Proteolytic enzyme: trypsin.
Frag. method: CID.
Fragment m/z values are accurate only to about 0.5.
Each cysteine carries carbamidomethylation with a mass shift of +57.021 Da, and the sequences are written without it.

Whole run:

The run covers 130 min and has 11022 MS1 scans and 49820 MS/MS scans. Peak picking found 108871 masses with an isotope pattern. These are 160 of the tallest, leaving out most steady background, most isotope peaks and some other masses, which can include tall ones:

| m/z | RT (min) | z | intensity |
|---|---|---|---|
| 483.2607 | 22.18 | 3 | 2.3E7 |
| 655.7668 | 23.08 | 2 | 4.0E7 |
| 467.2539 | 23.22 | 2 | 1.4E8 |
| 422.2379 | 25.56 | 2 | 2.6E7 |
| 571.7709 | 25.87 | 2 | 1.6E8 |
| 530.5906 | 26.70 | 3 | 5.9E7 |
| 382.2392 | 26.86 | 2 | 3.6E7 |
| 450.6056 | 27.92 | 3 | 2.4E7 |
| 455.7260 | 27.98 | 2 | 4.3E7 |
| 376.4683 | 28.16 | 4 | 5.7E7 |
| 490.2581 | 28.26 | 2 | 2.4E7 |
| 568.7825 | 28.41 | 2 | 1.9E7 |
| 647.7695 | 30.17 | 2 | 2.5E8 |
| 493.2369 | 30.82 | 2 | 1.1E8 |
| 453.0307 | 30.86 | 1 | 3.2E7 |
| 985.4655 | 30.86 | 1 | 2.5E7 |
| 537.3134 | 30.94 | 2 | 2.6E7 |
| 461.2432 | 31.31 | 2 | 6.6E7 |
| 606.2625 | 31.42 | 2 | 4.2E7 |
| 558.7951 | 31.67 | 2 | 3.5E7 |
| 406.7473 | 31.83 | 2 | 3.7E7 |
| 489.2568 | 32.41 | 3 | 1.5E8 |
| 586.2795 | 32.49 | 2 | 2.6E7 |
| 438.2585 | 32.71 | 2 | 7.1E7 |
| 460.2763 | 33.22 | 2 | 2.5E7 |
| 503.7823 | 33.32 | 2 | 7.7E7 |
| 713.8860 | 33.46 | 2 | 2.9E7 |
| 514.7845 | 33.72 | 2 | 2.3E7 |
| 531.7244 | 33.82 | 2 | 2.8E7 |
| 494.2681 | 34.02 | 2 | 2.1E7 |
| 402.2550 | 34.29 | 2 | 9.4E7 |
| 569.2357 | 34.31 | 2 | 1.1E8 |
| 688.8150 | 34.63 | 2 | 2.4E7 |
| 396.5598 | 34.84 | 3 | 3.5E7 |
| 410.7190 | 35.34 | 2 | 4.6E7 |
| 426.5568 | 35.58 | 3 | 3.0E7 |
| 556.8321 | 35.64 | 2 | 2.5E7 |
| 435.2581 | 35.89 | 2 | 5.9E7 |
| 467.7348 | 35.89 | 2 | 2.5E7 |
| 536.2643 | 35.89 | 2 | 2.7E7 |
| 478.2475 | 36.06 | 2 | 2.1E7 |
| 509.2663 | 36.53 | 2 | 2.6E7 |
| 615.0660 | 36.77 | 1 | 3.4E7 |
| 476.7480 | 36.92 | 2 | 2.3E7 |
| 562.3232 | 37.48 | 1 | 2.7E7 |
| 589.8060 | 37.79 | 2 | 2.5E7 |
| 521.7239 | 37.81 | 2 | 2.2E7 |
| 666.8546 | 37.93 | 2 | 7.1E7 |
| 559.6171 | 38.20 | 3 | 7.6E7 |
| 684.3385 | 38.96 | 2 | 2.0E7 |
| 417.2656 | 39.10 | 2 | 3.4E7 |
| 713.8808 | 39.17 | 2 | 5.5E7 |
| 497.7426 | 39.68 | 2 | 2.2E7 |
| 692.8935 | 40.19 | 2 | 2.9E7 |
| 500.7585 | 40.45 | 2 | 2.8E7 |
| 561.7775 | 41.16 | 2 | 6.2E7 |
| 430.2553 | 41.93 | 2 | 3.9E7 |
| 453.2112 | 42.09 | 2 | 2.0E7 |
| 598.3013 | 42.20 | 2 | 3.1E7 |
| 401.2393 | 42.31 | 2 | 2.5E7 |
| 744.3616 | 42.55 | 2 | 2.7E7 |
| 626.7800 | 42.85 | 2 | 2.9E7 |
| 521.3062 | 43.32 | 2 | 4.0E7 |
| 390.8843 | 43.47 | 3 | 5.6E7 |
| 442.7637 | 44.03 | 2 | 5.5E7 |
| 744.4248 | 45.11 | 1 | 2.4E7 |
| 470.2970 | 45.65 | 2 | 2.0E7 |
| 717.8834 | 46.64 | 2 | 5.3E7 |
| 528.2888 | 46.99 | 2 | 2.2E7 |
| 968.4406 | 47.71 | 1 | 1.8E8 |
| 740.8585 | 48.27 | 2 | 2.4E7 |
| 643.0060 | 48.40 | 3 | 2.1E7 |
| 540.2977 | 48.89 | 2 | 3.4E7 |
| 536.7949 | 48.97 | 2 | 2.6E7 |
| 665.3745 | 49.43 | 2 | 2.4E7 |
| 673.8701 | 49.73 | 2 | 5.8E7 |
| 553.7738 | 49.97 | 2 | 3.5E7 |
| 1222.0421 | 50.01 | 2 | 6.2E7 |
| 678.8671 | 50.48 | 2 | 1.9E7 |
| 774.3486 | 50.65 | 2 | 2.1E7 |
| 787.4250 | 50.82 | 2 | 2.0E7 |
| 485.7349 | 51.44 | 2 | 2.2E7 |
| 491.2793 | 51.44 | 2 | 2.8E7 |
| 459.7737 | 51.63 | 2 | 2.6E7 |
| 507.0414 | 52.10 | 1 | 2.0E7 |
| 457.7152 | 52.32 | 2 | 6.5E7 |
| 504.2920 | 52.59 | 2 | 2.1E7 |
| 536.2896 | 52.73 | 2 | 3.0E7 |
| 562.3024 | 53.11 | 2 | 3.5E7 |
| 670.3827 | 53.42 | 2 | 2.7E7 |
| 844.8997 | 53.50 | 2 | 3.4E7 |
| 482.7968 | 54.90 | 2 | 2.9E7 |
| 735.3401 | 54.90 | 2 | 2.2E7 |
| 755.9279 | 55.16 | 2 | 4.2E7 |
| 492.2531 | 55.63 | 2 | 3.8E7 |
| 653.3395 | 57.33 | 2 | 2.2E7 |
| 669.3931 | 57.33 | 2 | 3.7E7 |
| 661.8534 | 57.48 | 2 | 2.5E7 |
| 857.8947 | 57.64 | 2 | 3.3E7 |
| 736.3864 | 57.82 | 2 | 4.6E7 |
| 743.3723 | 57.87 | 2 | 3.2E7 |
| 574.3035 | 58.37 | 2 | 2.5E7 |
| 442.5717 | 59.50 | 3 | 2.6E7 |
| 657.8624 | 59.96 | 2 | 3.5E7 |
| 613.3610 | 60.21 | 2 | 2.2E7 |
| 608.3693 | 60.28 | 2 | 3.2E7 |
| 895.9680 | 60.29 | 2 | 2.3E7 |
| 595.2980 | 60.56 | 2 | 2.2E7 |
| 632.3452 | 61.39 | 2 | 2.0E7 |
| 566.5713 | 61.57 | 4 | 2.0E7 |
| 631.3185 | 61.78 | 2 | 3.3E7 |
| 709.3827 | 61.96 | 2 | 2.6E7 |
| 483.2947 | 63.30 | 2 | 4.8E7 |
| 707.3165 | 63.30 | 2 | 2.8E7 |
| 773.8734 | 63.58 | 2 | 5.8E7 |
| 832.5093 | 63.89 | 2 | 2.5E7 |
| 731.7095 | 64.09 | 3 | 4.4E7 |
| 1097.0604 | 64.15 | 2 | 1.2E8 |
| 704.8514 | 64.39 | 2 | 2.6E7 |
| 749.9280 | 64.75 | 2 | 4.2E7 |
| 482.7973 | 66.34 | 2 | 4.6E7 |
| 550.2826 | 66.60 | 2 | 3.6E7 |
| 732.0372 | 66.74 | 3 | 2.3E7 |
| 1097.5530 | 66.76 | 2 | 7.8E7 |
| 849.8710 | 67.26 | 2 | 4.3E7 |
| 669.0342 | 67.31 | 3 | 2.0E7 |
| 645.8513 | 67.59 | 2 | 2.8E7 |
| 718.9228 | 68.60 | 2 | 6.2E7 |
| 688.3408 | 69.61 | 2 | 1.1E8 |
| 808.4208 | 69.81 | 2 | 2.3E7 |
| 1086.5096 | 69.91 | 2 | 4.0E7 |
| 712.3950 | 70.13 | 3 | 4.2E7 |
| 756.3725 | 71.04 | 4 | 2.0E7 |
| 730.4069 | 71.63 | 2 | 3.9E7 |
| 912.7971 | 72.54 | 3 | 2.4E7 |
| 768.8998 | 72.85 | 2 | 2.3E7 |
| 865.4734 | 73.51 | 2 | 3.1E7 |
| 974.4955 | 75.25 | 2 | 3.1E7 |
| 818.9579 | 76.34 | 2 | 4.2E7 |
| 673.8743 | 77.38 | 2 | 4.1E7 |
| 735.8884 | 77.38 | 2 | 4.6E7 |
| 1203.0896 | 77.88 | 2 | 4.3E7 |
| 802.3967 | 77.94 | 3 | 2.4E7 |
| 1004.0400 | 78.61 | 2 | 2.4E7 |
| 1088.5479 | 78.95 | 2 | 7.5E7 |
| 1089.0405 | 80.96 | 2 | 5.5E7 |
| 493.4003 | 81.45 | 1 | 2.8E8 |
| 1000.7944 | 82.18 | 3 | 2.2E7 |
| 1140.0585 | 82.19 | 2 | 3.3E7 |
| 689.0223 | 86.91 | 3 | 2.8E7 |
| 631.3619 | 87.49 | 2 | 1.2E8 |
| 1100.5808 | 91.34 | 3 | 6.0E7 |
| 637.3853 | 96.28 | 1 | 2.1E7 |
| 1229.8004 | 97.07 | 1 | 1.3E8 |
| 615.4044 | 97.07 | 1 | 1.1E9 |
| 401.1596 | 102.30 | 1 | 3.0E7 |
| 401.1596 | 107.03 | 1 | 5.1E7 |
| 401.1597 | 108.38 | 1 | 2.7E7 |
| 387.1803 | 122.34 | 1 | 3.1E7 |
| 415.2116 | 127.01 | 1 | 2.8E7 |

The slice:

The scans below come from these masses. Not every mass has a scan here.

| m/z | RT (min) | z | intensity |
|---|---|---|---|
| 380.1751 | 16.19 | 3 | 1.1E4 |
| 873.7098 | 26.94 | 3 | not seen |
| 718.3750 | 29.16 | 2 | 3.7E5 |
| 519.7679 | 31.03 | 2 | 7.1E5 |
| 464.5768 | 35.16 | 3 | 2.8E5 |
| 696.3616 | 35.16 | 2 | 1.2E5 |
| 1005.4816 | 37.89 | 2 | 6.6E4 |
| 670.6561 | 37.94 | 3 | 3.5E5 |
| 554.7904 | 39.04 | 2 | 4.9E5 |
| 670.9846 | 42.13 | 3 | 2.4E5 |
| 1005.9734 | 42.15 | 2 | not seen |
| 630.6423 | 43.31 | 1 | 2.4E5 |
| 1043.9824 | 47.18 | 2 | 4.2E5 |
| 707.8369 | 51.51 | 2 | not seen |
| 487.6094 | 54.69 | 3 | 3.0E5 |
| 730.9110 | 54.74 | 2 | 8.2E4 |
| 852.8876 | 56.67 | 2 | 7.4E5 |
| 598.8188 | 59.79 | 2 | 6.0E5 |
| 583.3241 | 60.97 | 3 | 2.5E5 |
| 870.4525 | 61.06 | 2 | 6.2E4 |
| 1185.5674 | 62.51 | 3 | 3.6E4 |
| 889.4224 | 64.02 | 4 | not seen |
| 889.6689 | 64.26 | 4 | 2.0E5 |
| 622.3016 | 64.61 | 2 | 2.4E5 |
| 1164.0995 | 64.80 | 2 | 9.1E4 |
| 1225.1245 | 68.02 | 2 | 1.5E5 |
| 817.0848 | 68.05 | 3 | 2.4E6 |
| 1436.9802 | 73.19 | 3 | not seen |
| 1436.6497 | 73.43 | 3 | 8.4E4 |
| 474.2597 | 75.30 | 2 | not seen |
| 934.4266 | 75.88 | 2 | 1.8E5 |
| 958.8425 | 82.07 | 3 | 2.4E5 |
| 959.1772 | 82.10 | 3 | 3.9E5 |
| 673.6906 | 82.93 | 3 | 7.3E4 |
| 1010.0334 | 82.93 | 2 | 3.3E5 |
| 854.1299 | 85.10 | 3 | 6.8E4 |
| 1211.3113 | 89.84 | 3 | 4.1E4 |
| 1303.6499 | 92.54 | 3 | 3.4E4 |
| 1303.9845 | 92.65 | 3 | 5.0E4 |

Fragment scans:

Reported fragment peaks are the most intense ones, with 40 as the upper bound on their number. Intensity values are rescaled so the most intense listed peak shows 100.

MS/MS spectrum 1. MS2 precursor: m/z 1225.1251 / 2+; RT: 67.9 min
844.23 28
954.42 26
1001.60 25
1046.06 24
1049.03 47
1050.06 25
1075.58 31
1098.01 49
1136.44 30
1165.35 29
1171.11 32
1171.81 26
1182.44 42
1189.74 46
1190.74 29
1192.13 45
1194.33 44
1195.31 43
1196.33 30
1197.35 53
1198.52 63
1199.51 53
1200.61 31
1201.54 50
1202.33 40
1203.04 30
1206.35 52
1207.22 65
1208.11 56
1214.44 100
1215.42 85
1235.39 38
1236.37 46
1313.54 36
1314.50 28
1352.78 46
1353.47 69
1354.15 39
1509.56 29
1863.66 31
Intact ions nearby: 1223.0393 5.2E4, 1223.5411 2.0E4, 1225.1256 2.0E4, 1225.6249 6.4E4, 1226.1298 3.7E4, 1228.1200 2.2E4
Possible sequences:
1. SSGLLKEEYEVPASWWVVQNK [90%]
Interpreted peaks:
1046.06 y8+
1214.44 y10+
1313.54 y11+
1863.66 y15+
844.23 b8+
1136.44 b10+
1235.39 b11+
1215.42 y10+ iso1

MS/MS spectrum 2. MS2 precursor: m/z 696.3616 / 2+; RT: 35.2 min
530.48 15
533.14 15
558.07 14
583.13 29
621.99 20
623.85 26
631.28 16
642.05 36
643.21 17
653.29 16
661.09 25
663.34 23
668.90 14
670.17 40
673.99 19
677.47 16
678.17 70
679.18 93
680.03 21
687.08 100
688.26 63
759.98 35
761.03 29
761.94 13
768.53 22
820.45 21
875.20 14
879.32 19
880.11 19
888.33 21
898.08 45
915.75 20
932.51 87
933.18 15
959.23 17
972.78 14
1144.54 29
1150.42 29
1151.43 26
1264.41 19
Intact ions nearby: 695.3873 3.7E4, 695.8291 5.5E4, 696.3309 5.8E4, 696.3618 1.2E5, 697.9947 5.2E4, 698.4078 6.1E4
Possible sequences:
1. KLSAIESWENSK [90%]
Interpreted peaks:
663.34 y5+
879.32 y7+
1150.42 y10+
687.08 p-H2O++
1151.43 y10+ iso1

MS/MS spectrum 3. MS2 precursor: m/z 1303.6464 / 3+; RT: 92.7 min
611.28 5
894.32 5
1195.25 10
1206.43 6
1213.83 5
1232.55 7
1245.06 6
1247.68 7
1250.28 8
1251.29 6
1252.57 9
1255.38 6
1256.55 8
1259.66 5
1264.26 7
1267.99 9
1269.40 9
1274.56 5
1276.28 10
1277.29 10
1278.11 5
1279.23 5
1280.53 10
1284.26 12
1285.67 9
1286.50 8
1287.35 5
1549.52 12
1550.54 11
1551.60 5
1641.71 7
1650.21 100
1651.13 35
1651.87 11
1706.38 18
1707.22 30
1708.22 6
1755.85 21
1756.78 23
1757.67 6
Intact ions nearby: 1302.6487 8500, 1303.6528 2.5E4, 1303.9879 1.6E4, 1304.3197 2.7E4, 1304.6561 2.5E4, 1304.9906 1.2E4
Possible sequences:
1. ELGVVIPVSFFEEANNAHYNSVAIIDADGTDLGLYR [30%]
2. ELGVVLPVSFFEEANNAHYNSVAIIDADGTDLGLYR [30%]
Interpreted peaks, assuming the first:
1232.55 y23++
1650.21 y30++
1706.38 y31++
1755.85 y32++
611.28 b6+

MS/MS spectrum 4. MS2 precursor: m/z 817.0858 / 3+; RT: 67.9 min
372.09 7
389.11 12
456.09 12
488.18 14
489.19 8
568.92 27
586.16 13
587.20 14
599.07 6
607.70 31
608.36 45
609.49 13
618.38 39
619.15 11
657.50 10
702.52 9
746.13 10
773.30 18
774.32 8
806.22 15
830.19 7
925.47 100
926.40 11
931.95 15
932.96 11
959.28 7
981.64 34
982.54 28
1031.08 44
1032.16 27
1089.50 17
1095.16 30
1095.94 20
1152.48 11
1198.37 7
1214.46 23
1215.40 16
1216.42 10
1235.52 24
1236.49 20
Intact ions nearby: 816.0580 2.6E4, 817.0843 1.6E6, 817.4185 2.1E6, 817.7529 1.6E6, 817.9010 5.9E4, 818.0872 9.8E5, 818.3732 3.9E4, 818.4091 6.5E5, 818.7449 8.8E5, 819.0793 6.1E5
Possible sequences:
1. SSGLLKEEYEVPASWWVVQNK [99%]
Interpreted peaks:
389.11 y3+
488.18 y4+
587.20 y5+
773.30 y6+
959.28 y7+
1214.46 y10+
607.70 y10++
657.50 y11++
586.16 b6+
568.92 b10++
1235.52 b11+
618.38 b11++
746.13 b14++
931.95 b16++
981.64 b17++
1031.08 b18++
1095.16 b19++
1152.48 b20++
372.09 y3-NH3+
702.52 b13++ or y17+++
774.32 y6+ iso1
1215.40 y10+ iso1
1236.49 b11+ iso1

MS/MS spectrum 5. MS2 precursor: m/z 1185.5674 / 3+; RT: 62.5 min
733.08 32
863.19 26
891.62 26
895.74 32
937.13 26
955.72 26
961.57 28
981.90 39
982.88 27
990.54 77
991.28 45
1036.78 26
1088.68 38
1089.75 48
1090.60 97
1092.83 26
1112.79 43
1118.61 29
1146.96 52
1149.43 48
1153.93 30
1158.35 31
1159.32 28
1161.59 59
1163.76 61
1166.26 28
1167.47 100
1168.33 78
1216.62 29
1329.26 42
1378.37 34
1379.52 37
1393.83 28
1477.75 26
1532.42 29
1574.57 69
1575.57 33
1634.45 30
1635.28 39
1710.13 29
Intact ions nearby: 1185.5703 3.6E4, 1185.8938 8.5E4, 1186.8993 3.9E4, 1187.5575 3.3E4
Possible sequences:
1. HRPSSSFNTTFWTTNSGAPVWNNTSAMTIGQR selected as M+1 [55%]
Interpreted peaks:
863.19 y8+
1477.75 y13+
1574.57 y14+
895.74 y17++
1146.96 y21++
1378.37 y25++
990.54 b18++
1088.68 b20++
1532.42 b28-H2O++
1575.57 y14+ iso1

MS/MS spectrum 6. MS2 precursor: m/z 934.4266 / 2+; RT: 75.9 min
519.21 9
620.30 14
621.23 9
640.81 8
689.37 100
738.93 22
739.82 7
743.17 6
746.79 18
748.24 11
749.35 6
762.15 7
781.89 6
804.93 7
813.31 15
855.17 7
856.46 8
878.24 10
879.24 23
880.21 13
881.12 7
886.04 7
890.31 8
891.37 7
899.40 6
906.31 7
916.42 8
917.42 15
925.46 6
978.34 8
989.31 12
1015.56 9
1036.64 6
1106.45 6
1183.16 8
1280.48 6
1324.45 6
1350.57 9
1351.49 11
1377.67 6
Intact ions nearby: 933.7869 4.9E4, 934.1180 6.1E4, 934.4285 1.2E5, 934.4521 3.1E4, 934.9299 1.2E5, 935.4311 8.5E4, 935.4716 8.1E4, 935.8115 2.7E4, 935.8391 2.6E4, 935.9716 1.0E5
Possible sequences:
1. IECDPFQVMQTWTGR [99%]
Interpreted peaks:
519.21 y4+
620.30 y5+
748.24 y6+
879.24 y7+
978.34 y8+
1106.45 y9+
1350.57 y11+
813.31 y13++
878.24 y14++
762.15 b6+
890.31 b7+
989.31 b8+
925.46 p-H2O++
749.35 y6+ iso1
880.21 y7+ iso1

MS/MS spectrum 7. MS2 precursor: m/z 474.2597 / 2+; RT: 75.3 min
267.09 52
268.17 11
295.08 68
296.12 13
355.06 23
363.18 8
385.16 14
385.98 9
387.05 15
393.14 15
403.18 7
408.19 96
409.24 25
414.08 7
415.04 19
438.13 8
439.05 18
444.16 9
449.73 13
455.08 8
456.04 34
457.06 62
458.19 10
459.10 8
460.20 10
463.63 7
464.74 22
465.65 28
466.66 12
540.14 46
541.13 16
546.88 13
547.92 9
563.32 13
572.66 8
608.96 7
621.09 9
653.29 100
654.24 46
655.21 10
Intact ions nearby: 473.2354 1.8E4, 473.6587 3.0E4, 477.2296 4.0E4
Possible sequences:
1. FFLFFAR [85%]
Interpreted peaks:
393.14 y3+
540.14 y4+
653.29 y5+
295.08 b2+
408.19 b3+
267.09 a2+
409.24 b3+ iso1
541.13 y4+ iso1
654.24 y5+ iso1

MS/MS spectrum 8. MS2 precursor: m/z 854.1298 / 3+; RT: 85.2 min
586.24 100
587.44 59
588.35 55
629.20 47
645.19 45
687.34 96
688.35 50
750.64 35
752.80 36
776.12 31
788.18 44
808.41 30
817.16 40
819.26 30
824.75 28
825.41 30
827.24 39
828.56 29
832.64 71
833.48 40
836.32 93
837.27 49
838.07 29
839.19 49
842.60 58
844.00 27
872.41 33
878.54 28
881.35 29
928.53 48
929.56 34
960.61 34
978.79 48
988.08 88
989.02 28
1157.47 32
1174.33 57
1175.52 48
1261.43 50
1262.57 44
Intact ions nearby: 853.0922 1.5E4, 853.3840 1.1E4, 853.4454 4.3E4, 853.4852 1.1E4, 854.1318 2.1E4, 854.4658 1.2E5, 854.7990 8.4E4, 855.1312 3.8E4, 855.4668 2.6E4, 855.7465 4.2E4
Possible sequences:
1. TIVSEVSSSSAAQVVLDSLTPQLTK [60%]
Interpreted peaks:
586.24 y5+
687.34 y6+
836.32 y16++
629.20 b6+
881.35 b18++
988.08 b20++
1157.47 b23++
828.56 b17-H2O++
688.35 y6+ iso1

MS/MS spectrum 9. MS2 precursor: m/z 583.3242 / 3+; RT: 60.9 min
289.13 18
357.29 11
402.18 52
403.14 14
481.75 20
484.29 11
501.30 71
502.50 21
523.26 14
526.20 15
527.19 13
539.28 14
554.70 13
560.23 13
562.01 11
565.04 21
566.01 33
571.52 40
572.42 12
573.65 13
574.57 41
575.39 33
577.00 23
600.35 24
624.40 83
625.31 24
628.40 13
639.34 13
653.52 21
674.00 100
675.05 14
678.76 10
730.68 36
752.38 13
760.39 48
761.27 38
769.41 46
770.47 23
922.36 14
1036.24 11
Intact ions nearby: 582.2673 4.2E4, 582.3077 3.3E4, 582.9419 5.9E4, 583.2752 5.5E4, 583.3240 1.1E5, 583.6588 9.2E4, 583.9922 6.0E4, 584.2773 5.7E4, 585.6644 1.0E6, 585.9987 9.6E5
Possible sequences:
1. DIYTGDKLEIVVLNR [99%]
Interpreted peaks:
289.13 y2+
402.18 y3+
501.30 y4+
600.35 y5+
357.29 y6++
628.40 y11++
678.76 y12++
760.39 y13++
574.57 b10++
624.40 b11++
674.00 b12++
730.68 b13++
484.29 y4-NH3+
566.01 b10-H2O++
403.14 y3+ iso1

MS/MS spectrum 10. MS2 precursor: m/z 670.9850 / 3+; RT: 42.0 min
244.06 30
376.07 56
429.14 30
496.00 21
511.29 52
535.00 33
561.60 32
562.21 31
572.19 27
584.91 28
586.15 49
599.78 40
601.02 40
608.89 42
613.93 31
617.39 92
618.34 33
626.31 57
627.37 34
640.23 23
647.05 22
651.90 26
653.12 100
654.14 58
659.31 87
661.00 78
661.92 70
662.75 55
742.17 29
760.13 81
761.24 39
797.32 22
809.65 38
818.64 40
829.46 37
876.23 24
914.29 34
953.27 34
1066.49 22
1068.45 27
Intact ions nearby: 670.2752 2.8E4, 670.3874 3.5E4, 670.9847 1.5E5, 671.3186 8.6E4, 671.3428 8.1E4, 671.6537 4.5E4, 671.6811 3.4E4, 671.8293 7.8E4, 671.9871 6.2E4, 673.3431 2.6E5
Possible sequences:
1. HVLWSN[Deamidated]GPETESPTVDNK [55%]
Interpreted peaks:
376.07 y3+
496.00 y9++
608.89 y11++
511.29 b9++
561.60 b10++
626.31 b11++
818.64 b15++
876.23 b16++
244.06 y2-NH3+
760.13 y7+ or b14-H2O++

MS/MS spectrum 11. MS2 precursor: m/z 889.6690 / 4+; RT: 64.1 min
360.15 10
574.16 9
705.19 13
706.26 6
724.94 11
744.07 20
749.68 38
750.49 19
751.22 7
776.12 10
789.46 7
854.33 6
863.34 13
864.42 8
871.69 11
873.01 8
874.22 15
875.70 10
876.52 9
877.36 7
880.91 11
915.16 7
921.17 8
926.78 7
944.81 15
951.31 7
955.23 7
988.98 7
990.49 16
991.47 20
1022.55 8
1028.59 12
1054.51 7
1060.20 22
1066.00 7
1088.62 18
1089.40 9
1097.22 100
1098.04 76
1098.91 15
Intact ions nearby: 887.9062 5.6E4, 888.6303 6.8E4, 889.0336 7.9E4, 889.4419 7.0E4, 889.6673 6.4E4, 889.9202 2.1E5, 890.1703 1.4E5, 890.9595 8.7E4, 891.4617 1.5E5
Possible sequences:
1. HRPSSSFNTTFWTTNSGAPVWN[Deamidated]NTSAMTIGQR selected as M+1 [40%]
2. HRPSSSFNTTFWTTNSGAPVWNN[Deamidated]TSAMTIGQR selected as M+1 [30%]
3. HRPSSSFNTTFWTTN[Deamidated]SGAPVWNNTSAMTIGQR selected as M+1 [10%]
4. HRPSSSFN[Deamidated]TTFWTTNSGAPVWNNTSAMTIGQR selected as M+1 [5%]
Interpreted peaks, assuming the first:
360.15 y3+
574.16 y5+
705.19 y6+
776.12 y7+
863.34 y8+
724.94 b12++
926.78 b16++
990.49 b18++
1088.62 b20++
706.26 y6+ iso1
864.42 y8+ iso1

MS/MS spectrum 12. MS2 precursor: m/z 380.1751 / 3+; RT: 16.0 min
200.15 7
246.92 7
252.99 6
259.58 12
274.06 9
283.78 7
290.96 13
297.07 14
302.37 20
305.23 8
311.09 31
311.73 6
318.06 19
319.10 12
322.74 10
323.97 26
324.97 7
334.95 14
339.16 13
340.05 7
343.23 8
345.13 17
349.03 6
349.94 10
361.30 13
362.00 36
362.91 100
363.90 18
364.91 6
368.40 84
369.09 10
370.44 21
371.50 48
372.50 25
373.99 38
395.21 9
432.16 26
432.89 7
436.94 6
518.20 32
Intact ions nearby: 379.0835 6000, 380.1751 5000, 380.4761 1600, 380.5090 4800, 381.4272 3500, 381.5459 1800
Possible sequences:
1. EHGAPEDEVR [95%]
Interpreted peaks:
274.06 y2+
518.20 y4+
436.94 y8++
395.21 b4+
311.09 b6++
323.97 b3+ or y5++

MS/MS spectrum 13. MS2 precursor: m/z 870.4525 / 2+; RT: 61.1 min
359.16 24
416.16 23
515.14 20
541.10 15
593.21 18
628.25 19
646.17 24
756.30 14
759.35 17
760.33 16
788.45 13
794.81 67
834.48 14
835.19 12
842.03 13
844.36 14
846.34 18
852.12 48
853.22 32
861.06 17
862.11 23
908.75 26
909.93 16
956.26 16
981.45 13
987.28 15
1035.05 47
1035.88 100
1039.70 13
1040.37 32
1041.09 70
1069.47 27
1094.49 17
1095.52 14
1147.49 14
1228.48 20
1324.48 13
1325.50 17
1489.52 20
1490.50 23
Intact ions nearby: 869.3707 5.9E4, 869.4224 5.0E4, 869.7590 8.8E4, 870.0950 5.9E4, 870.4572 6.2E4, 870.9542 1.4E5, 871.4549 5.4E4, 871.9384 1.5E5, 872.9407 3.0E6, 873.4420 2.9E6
Possible sequences:
1. HLNLDFQLITEPDGK [90%]
Interpreted peaks:
416.16 y4+
646.17 y6+
759.35 y7+
1147.49 y10+
1489.52 y13+
593.21 b5+
981.45 b8+
1094.49 b9+
1324.48 b11+
628.25 y6-H2O+
1095.52 b9+ iso1
1490.50 y13+ iso1

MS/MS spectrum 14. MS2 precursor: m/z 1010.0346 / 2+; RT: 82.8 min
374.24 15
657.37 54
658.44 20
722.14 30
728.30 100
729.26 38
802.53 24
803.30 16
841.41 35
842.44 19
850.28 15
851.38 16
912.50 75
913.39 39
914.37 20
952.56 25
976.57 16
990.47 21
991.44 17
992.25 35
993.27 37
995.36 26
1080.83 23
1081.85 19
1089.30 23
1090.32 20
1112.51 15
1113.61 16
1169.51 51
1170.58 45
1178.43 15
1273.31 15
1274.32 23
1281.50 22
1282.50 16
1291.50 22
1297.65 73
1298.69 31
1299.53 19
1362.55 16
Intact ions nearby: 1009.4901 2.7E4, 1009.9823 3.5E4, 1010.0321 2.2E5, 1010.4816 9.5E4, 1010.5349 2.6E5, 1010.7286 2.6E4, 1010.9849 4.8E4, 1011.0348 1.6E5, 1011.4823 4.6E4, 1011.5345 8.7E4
Possible sequences:
1. MFNDDVQGTVAIAGLLGAVK [90%]
Interpreted peaks:
374.24 y4+
657.37 y7+
728.30 y8+
841.41 y9+
912.50 y10+
1112.51 y12+
1169.51 y13+
1297.65 y14+
722.14 b6+
850.28 b7+
1178.43 b11+
1291.50 b12+
1362.55 b13+
1089.30 b10-H2O+
658.44 y7+ iso1
729.26 y8+ iso1
842.44 y9+ iso1
913.39 y10+ iso1
1170.58 y13+ iso1
1298.69 y14+ iso1

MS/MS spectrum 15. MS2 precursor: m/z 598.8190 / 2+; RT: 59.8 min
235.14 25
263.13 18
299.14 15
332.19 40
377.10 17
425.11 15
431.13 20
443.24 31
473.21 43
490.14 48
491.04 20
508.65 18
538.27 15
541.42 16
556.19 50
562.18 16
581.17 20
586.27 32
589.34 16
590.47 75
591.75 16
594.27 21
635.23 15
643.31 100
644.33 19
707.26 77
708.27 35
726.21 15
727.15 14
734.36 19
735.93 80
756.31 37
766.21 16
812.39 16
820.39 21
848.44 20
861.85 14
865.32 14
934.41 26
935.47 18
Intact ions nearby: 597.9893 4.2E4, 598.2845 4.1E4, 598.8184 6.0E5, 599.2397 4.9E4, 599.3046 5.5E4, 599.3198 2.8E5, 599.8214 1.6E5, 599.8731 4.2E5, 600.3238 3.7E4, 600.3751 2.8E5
Possible sequences:
1. DFNLIYVGQK [99%]
Interpreted peaks:
332.19 y3+
431.13 y4+
594.27 y5+
707.26 y6+
820.39 y7+
934.41 y8+
541.42 y9++
263.13 b2+
377.10 b3+
490.14 b4+
766.21 b6+
865.32 b7+
473.21 b4-NH3+
235.14 a2+
491.04 b4+ iso1
708.27 y6+ iso1
935.47 y8+ iso1

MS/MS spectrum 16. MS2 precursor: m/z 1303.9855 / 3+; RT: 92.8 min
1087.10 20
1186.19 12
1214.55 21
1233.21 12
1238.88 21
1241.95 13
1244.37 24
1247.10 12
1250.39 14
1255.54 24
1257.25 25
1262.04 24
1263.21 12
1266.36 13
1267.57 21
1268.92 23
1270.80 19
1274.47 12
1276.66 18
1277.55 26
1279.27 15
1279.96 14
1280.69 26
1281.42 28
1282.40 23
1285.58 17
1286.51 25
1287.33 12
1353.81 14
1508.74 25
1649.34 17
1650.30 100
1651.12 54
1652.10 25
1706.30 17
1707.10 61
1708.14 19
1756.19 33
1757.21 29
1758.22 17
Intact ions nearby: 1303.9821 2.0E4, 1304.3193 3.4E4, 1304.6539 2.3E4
Possible sequences:
1. ELGVVIPVSFFEEANNAHYNSVAIIDADGTDLGLYR selected as M+1 [20%]
2. ELGVVLPVSFFEEANNAHYNSVAIIDADGTDLGLYR selected as M+1 [20%]
3. ELGVVIPVSFFEEANNAHYN[Deamidated]SVAIIDADGTDLGLYR [5%]
4. ELGVVIPVSFFEEANN[Deamidated]AHYNSVAIIDADGTDLGLYR [5%]
Interpreted peaks, assuming the first:
1706.30 y31++
1756.19 y32++

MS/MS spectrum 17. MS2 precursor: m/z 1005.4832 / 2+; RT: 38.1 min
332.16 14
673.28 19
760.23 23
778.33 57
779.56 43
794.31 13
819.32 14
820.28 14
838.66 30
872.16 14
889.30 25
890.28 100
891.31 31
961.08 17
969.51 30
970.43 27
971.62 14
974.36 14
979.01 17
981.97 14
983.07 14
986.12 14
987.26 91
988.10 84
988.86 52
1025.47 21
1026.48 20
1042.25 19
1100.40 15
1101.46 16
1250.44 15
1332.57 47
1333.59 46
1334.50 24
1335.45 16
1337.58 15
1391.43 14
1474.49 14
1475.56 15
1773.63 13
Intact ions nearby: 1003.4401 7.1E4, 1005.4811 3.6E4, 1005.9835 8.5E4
Possible sequences:
1. HVLWSNGPETESPTVDNK [90%]
Interpreted peaks:
673.28 y6+
760.23 y7+
889.30 y8+
1474.49 y14+
1773.63 y16+
794.31 b7+
1250.44 b11+
1337.58 b12+
1101.46 y10-H2O+
332.16 b3-H2O+
1475.56 y14+ iso1

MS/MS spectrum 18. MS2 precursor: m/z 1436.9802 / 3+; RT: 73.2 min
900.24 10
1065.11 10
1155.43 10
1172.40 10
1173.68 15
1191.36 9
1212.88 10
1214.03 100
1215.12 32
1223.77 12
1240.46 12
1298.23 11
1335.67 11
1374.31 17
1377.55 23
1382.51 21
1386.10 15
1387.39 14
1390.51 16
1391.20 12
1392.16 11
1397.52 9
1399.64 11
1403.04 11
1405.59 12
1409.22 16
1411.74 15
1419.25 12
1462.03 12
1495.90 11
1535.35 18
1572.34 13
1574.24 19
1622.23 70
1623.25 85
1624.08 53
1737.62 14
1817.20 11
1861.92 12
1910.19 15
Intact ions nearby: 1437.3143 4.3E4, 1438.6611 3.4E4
Possible sequences:
1. DFDIEGCQVPGPASCNSEPGKNWWEGAQYQELSPVQAR selected as M+2 [40%]
Interpreted peaks:
1622.23 y29++
1173.68 y10-NH3+

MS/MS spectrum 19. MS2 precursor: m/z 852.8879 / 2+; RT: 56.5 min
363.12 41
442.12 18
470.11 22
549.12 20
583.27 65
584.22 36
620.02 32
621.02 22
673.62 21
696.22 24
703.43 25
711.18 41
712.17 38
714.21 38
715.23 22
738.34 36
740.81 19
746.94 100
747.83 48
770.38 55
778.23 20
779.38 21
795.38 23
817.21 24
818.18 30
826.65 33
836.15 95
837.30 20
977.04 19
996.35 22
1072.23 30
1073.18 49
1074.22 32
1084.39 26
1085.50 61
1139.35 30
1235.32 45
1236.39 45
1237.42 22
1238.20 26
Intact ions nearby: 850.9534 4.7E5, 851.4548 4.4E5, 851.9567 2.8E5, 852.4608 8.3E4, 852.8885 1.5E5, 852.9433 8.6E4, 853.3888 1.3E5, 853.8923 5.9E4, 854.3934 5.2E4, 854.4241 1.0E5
Possible sequences:
1. LVAWYDNEMGYSTR [99%]
Interpreted peaks:
363.12 y3+
583.27 y5+
714.21 y6+
1072.23 y9+
1235.32 y10+
711.18 y11++
746.94 y12++
470.11 b4+
696.22 y6-H2O+
442.12 a4+
715.23 y6+ iso1

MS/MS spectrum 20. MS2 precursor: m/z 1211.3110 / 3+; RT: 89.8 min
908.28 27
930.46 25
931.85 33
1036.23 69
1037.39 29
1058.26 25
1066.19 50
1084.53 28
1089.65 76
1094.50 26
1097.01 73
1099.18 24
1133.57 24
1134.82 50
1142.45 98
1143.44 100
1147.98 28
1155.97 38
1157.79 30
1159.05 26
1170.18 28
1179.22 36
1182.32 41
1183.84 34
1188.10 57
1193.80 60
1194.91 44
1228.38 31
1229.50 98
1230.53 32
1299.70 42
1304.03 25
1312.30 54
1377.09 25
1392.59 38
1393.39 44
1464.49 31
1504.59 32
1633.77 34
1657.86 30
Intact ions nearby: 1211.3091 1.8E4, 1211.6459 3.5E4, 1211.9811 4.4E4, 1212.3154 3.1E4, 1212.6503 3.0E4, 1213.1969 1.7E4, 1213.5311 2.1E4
Possible sequences:
1. GPNAVAGDILKPDIAAPGVDILAAYSPIASVAADVGDK [60%]
Interpreted peaks:
1142.45 y12+
1229.50 y13+
1392.59 y14+
908.28 b10+
1133.57 b12+
1657.86 b18+
1377.09 b29-H2O++
1230.53 y13+ iso1

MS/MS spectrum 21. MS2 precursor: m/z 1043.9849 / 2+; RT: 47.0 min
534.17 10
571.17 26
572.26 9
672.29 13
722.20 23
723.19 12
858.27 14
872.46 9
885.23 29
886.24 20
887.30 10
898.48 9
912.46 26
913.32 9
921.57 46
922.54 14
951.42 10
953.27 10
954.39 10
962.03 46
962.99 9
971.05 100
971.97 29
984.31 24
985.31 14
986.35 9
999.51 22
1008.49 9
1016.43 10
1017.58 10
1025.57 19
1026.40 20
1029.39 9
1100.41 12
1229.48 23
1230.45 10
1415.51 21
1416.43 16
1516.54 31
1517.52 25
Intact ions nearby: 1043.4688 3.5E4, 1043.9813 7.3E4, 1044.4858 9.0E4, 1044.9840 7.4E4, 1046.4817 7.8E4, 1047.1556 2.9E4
Possible sequences:
1. LDRPADETMAEGETPEVVGA [90%]
Interpreted peaks:
571.17 y6+
672.29 y7+
858.27 y9+
898.48 b8+
1029.39 b9+
1100.41 b10+
1229.48 b11+
1415.51 b13+
1516.54 b14+
921.57 b17++
971.05 b18++
999.51 b19++
962.03 b18-H2O++
572.26 y6+ iso1
1230.45 b11+ iso1
1416.43 b13+ iso1
1517.52 b14+ iso1

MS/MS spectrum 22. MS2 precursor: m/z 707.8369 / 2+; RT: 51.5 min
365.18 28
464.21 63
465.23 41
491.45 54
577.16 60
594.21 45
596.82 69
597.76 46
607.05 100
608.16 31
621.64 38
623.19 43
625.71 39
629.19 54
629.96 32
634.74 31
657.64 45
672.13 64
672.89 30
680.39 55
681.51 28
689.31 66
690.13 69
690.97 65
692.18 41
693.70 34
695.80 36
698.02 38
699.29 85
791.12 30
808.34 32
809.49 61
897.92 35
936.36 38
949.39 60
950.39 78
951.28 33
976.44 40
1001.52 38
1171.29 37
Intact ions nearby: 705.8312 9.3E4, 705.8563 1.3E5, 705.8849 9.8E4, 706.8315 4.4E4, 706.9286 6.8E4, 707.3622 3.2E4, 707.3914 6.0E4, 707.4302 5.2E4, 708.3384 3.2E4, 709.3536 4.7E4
Possible sequences:
1. AMFEQVDTAFQK [90%]
Interpreted peaks:
594.21 y5+
808.34 y7+
936.36 y8+
791.12 y7-NH3+
607.05 b5+ or y10++

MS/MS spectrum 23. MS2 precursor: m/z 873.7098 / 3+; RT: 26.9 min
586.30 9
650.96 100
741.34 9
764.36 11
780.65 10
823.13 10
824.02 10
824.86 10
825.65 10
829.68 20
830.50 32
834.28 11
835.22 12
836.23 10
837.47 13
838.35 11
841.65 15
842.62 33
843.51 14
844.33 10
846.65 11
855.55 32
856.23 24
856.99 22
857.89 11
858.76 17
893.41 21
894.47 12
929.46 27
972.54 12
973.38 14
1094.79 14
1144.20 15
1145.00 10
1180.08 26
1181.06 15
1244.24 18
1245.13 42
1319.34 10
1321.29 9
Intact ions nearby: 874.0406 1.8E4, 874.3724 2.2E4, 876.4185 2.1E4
Possible sequences:
1. KGDKPEGESGDAEPMDAAASNGATAEN [90%]
Interpreted peaks:
834.28 y9+
586.30 b12++
650.96 b13++
893.41 b18++
972.54 b20++
1144.20 b24++
1244.24 b26++

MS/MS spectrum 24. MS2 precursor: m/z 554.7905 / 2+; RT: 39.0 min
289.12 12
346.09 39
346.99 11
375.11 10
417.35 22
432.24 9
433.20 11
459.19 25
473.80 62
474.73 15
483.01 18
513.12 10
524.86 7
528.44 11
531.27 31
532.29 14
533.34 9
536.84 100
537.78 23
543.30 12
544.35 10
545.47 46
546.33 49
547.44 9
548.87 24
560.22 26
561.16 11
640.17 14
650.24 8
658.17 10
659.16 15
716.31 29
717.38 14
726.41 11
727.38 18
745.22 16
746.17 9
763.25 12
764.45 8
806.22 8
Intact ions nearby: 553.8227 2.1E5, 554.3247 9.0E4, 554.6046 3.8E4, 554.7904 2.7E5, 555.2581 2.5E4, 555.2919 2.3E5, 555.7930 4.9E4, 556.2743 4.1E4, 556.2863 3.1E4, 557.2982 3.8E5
Possible sequences:
1. GSTFGVTIGNR [99%]
Interpreted peaks:
289.12 y2+
346.09 y3+
459.19 y4+
560.22 y5+
659.16 y6+
716.31 y7+
650.24 b7+
763.25 b8+
473.80 y9-H2O++
375.11 b4-H2O+
745.22 b8-H2O+
432.24 y8++ or b5-H2O+
545.47 p-H2O++
561.16 y5+ iso1
717.38 y7+ iso1
746.17 b8-H2O+ iso1

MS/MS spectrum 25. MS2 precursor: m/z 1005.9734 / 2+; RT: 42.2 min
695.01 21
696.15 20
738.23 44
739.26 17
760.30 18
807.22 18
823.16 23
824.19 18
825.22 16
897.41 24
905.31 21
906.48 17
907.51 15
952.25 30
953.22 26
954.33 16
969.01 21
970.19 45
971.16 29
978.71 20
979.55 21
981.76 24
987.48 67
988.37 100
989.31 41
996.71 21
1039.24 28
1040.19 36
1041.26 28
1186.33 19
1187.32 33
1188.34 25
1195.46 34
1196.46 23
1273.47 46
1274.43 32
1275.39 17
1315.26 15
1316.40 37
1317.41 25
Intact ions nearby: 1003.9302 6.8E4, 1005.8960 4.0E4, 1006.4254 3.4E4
Possible sequences:
1. HVLWSN[Deamidated]GPETESPTVDNK [30%]
Interpreted peaks:
760.30 y7+
1273.47 y12+
695.01 y13++
738.23 b6+ or y14++
1274.43 y12+ iso1

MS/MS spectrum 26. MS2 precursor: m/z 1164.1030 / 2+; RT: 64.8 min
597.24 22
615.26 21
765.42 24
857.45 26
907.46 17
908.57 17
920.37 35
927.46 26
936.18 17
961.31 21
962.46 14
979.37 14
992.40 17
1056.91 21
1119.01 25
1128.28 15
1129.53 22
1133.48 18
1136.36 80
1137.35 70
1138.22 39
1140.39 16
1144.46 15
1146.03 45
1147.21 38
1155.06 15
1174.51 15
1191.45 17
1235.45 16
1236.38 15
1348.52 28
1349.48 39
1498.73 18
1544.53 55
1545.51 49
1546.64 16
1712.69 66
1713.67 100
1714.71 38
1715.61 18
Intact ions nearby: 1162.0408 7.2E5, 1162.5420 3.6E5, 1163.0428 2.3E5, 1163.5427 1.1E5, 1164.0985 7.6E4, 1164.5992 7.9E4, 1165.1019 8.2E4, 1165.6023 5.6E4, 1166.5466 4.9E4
Possible sequences:
1. ITELGTPAPVLVSEGANTMDVGR [90%]
Interpreted peaks:
920.37 y9+
1136.36 y11+
1235.45 y12+
1348.52 y13+
1544.53 y15+
1712.69 y17+
907.46 y18++
936.18 y19++
992.40 y20++
1056.91 y21++
615.26 b6+
979.37 b10+
1191.45 b12+
597.24 b6-H2O+
765.42 b8-H2O+
961.31 b10-H2O+
1155.06 p-H2O++
962.46 b10-H2O+ iso1
1137.35 y11+ iso1
1236.38 y12+ iso1
1545.51 y15+ iso1

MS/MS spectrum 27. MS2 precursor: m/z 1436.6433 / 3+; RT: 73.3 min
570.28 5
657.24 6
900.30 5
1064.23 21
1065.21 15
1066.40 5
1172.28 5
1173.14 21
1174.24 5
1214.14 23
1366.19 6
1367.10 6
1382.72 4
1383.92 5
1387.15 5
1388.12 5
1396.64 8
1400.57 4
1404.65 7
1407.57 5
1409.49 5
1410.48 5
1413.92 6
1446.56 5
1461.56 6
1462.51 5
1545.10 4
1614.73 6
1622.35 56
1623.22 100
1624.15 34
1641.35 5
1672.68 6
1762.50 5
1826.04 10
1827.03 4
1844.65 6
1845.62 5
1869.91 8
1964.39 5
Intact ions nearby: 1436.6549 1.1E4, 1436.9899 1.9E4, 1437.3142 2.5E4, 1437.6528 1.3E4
Possible sequences:
1. DFDIEGCQVPGPASCNSEPGKN[Deamidated]WWEGAQYQELSPVQAR [55%]
2. DFDIEGCQ[Deamidated]VPGPASCNSEPGKNWWEGAQYQELSPVQAR [5%]
3. DFDIEGCQVPGPASCN[Deamidated]SEPGKNWWEGAQYQELSPVQAR [5%]
Interpreted peaks, assuming the first:
570.28 y5+
657.24 y6+
1446.56 y13+
1173.14 y20++
1461.56 y25++
1623.22 y29++
1844.65 y33++
1064.23 b9+
1367.10 b24++
1641.35 b29++
1826.04 b32++
1869.91 b33++
1065.21 b9+ iso1

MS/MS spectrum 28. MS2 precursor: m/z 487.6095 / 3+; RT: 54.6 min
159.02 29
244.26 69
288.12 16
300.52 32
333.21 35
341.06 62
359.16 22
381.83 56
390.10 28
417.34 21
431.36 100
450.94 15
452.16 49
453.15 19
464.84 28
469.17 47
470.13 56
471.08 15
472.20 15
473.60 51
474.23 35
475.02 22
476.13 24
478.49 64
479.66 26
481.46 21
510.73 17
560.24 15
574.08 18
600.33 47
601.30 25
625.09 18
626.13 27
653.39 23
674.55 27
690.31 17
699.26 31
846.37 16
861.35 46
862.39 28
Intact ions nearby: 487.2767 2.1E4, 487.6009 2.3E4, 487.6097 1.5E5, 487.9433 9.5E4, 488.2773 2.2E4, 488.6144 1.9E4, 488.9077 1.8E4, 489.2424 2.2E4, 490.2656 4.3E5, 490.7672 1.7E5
Possible sequences:
1. LKVEYEVLPGWK [95%]
Interpreted peaks:
333.21 y2+
390.10 y3+
244.26 y4++
600.33 y5+
699.26 y6+
674.55 y11++
341.06 b3+
470.13 b4+
381.83 b6++
861.35 b7+
431.36 b7++
469.17 y4-H2O+
452.16 b4-H2O+
481.46 p-H2O+++
159.02 imm W
453.15 b4-H2O+ iso1
471.08 b4+ iso1
601.30 y5+ iso1
862.39 b7+ iso1

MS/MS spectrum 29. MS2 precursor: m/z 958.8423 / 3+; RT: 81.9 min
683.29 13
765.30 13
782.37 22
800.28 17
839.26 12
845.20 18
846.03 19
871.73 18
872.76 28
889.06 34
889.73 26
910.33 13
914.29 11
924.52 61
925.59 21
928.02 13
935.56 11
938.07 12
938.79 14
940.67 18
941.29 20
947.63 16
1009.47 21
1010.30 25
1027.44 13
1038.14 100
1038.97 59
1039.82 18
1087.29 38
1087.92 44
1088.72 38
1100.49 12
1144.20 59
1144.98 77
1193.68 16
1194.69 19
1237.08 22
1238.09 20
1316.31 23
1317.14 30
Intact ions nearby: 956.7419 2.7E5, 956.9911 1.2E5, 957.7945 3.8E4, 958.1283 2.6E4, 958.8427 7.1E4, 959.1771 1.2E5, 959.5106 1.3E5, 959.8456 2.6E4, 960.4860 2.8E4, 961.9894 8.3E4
Possible sequences:
1. GWGTSVIVGVAASGEEISTRPFQLVTGR [90%]
Interpreted peaks:
889.06 y16++
924.52 y17++
1038.14 y20++
1087.92 y21++
1144.20 y22++
1193.68 y23++
1237.08 y24++
1316.31 y26++
800.28 b8+
1027.44 b11+
683.29 b7-H2O+
782.37 b8-H2O+
1009.47 y19++ or b11-H2O+

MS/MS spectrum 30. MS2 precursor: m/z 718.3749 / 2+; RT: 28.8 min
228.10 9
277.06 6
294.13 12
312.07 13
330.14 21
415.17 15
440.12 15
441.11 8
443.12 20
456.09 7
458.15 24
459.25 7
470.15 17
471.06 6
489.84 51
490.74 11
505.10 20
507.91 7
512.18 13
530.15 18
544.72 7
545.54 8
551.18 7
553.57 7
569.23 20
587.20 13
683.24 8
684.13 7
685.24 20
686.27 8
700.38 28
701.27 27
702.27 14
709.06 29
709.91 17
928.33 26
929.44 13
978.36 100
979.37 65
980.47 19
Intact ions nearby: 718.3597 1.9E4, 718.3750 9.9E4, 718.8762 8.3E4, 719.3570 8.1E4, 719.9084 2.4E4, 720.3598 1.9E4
Possible sequences:
1. ETVQPPVSQPEPK [90%]
Interpreted peaks:
470.15 y4+
685.24 y6+
978.36 y9+
489.84 y9++
553.57 y10++
330.14 b3+
458.15 b4+
544.72 y10-H2O++
312.07 b3-H2O+
440.12 b4-H2O+
459.25 b4+ iso1
471.06 y4+ iso1
686.27 y6+ iso1
979.37 y9+ iso1

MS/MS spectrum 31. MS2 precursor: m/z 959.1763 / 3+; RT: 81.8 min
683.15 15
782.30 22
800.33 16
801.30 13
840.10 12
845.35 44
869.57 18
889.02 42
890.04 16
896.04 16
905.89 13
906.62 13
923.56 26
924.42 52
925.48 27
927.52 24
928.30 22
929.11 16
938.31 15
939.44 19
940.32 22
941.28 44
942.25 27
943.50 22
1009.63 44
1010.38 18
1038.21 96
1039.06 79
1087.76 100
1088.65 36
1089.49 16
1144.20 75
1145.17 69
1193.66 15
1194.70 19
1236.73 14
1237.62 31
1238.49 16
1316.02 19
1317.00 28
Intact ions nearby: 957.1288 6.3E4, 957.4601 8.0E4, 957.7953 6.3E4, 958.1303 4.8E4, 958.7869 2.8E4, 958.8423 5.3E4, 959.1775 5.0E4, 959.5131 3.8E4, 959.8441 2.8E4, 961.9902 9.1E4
Possible sequences:
1. GWGTSVIVGVAASGEEISTRPFQLVTGR selected as M+1 [90%]
Interpreted peaks:
845.35 y15++
889.02 y16++
924.42 y17++
1009.63 y19++
1038.21 y20++
1087.76 y21++
1144.20 y22++
1193.66 y23++
1237.62 y24++
800.33 b8+

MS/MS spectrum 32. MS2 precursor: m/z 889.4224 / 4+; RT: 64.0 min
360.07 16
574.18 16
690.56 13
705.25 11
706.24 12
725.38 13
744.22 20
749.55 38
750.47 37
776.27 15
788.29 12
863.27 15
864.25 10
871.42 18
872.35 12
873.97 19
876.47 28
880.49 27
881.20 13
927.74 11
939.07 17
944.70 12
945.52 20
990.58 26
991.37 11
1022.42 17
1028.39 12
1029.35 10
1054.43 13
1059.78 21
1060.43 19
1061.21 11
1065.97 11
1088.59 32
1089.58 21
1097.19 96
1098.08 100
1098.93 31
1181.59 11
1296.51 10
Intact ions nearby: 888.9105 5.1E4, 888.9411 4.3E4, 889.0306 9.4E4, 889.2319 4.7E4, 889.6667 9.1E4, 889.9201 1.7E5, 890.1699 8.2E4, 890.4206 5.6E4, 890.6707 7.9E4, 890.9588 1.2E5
Possible sequences:
1. HRPSSSFNTTFWTTNSGAPVWNNTSAMTIGQR selected as M+1 [70%]
2. HRPSSSFNTTFWTTNSGAPVWN[Deamidated]NTSAMTIGQR [10%]
3. HRPSSSFNTTFWTTNSGAPVWNN[Deamidated]TSAMTIGQR [5%]
Interpreted peaks, assuming the first:
360.07 y3+
574.18 y5+
705.25 y6+
776.27 y7+
863.27 y8+
990.58 b18++
1088.59 b20++
1181.59 b21++
1060.43 y10-H2O+
788.29 b21+++ or y14++
864.25 y8+ iso1

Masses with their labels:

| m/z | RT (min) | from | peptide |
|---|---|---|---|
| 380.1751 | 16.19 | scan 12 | EHGAPEDEVR |
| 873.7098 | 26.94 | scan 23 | KGDKPEGESGDAEPMDAAASNGATAEN |
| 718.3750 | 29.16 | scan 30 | ETVQPPVSQPEPK |
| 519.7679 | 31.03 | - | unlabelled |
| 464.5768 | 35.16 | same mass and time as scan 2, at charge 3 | KLSAIESWENSK |
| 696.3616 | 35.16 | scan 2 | KLSAIESWENSK |
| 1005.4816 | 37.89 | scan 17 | HVLWSNGPETESPTVDNK |
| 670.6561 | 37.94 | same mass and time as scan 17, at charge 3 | HVLWSNGPETESPTVDNK |
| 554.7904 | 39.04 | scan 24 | GSTFGVTIGNR |
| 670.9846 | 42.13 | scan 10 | HVLWSN[Deamidated]GPETESPTVDNK (uncertain) |
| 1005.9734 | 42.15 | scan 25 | HVLWSN[Deamidated]GPETESPTVDNK (only a guess) |
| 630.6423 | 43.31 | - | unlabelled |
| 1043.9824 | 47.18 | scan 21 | LDRPADETMAEGETPEVVGA |
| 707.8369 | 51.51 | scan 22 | AMFEQVDTAFQK |
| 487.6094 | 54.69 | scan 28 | LKVEYEVLPGWK |
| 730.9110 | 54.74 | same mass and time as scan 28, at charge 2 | LKVEYEVLPGWK |
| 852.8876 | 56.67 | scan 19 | LVAWYDNEMGYSTR |
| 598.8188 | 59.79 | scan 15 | DFNLIYVGQK |
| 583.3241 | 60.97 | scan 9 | DIYTGDKLEIVVLNR |
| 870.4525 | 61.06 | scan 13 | HLNLDFQLITEPDGK |
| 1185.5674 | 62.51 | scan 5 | HRPSSSFNTTFWTTNSGAPVWNNTSAMTIGQR selected as M+1 (uncertain) |
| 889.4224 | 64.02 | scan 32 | HRPSSSFNTTFWTTNSGAPVWNNTSAMTIGQR selected as M+1 (modification uncertain) |
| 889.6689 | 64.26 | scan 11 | HRPSSSFNTTFWTTNSGAPVWN[Deamidated]NTSAMTIGQR selected as M+1 (uncertain) |
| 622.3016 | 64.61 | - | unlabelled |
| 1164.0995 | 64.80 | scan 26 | ITELGTPAPVLVSEGANTMDVGR |
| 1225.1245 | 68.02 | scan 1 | SSGLLKEEYEVPASWWVVQNK |
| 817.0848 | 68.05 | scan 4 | SSGLLKEEYEVPASWWVVQNK |
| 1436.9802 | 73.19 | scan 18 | DFDIEGCQVPGPASCNSEPGKNWWEGAQYQELSPVQAR selected as M+2 (only a guess) |
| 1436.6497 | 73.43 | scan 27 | DFDIEGCQVPGPASCNSEPGKN[Deamidated]WWEGAQYQELSPVQAR (uncertain) |
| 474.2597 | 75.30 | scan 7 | FFLFFAR |
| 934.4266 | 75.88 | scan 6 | IECDPFQVMQTWTGR |
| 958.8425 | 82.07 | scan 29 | GWGTSVIVGVAASGEEISTRPFQLVTGR |
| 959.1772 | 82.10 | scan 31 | GWGTSVIVGVAASGEEISTRPFQLVTGR selected as M+1 |
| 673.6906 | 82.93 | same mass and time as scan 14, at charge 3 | MFNDDVQGTVAIAGLLGAVK |
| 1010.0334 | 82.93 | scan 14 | MFNDDVQGTVAIAGLLGAVK |
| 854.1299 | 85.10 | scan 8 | TIVSEVSSSSAAQVVLDSLTPQLTK (uncertain) |
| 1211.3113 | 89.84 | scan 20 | GPNAVAGDILKPDIAAPGVDILAAYSPIASVAADVGDK (uncertain) |
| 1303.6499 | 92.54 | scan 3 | ELGVVIPVSFFEEANNAHYNSVAIIDADGTDLGLYR (only a guess) |
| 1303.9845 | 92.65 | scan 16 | ELGVVIPVSFFEEANNAHYNSVAIIDADGTDLGLYR selected as M+1 (only a guess) |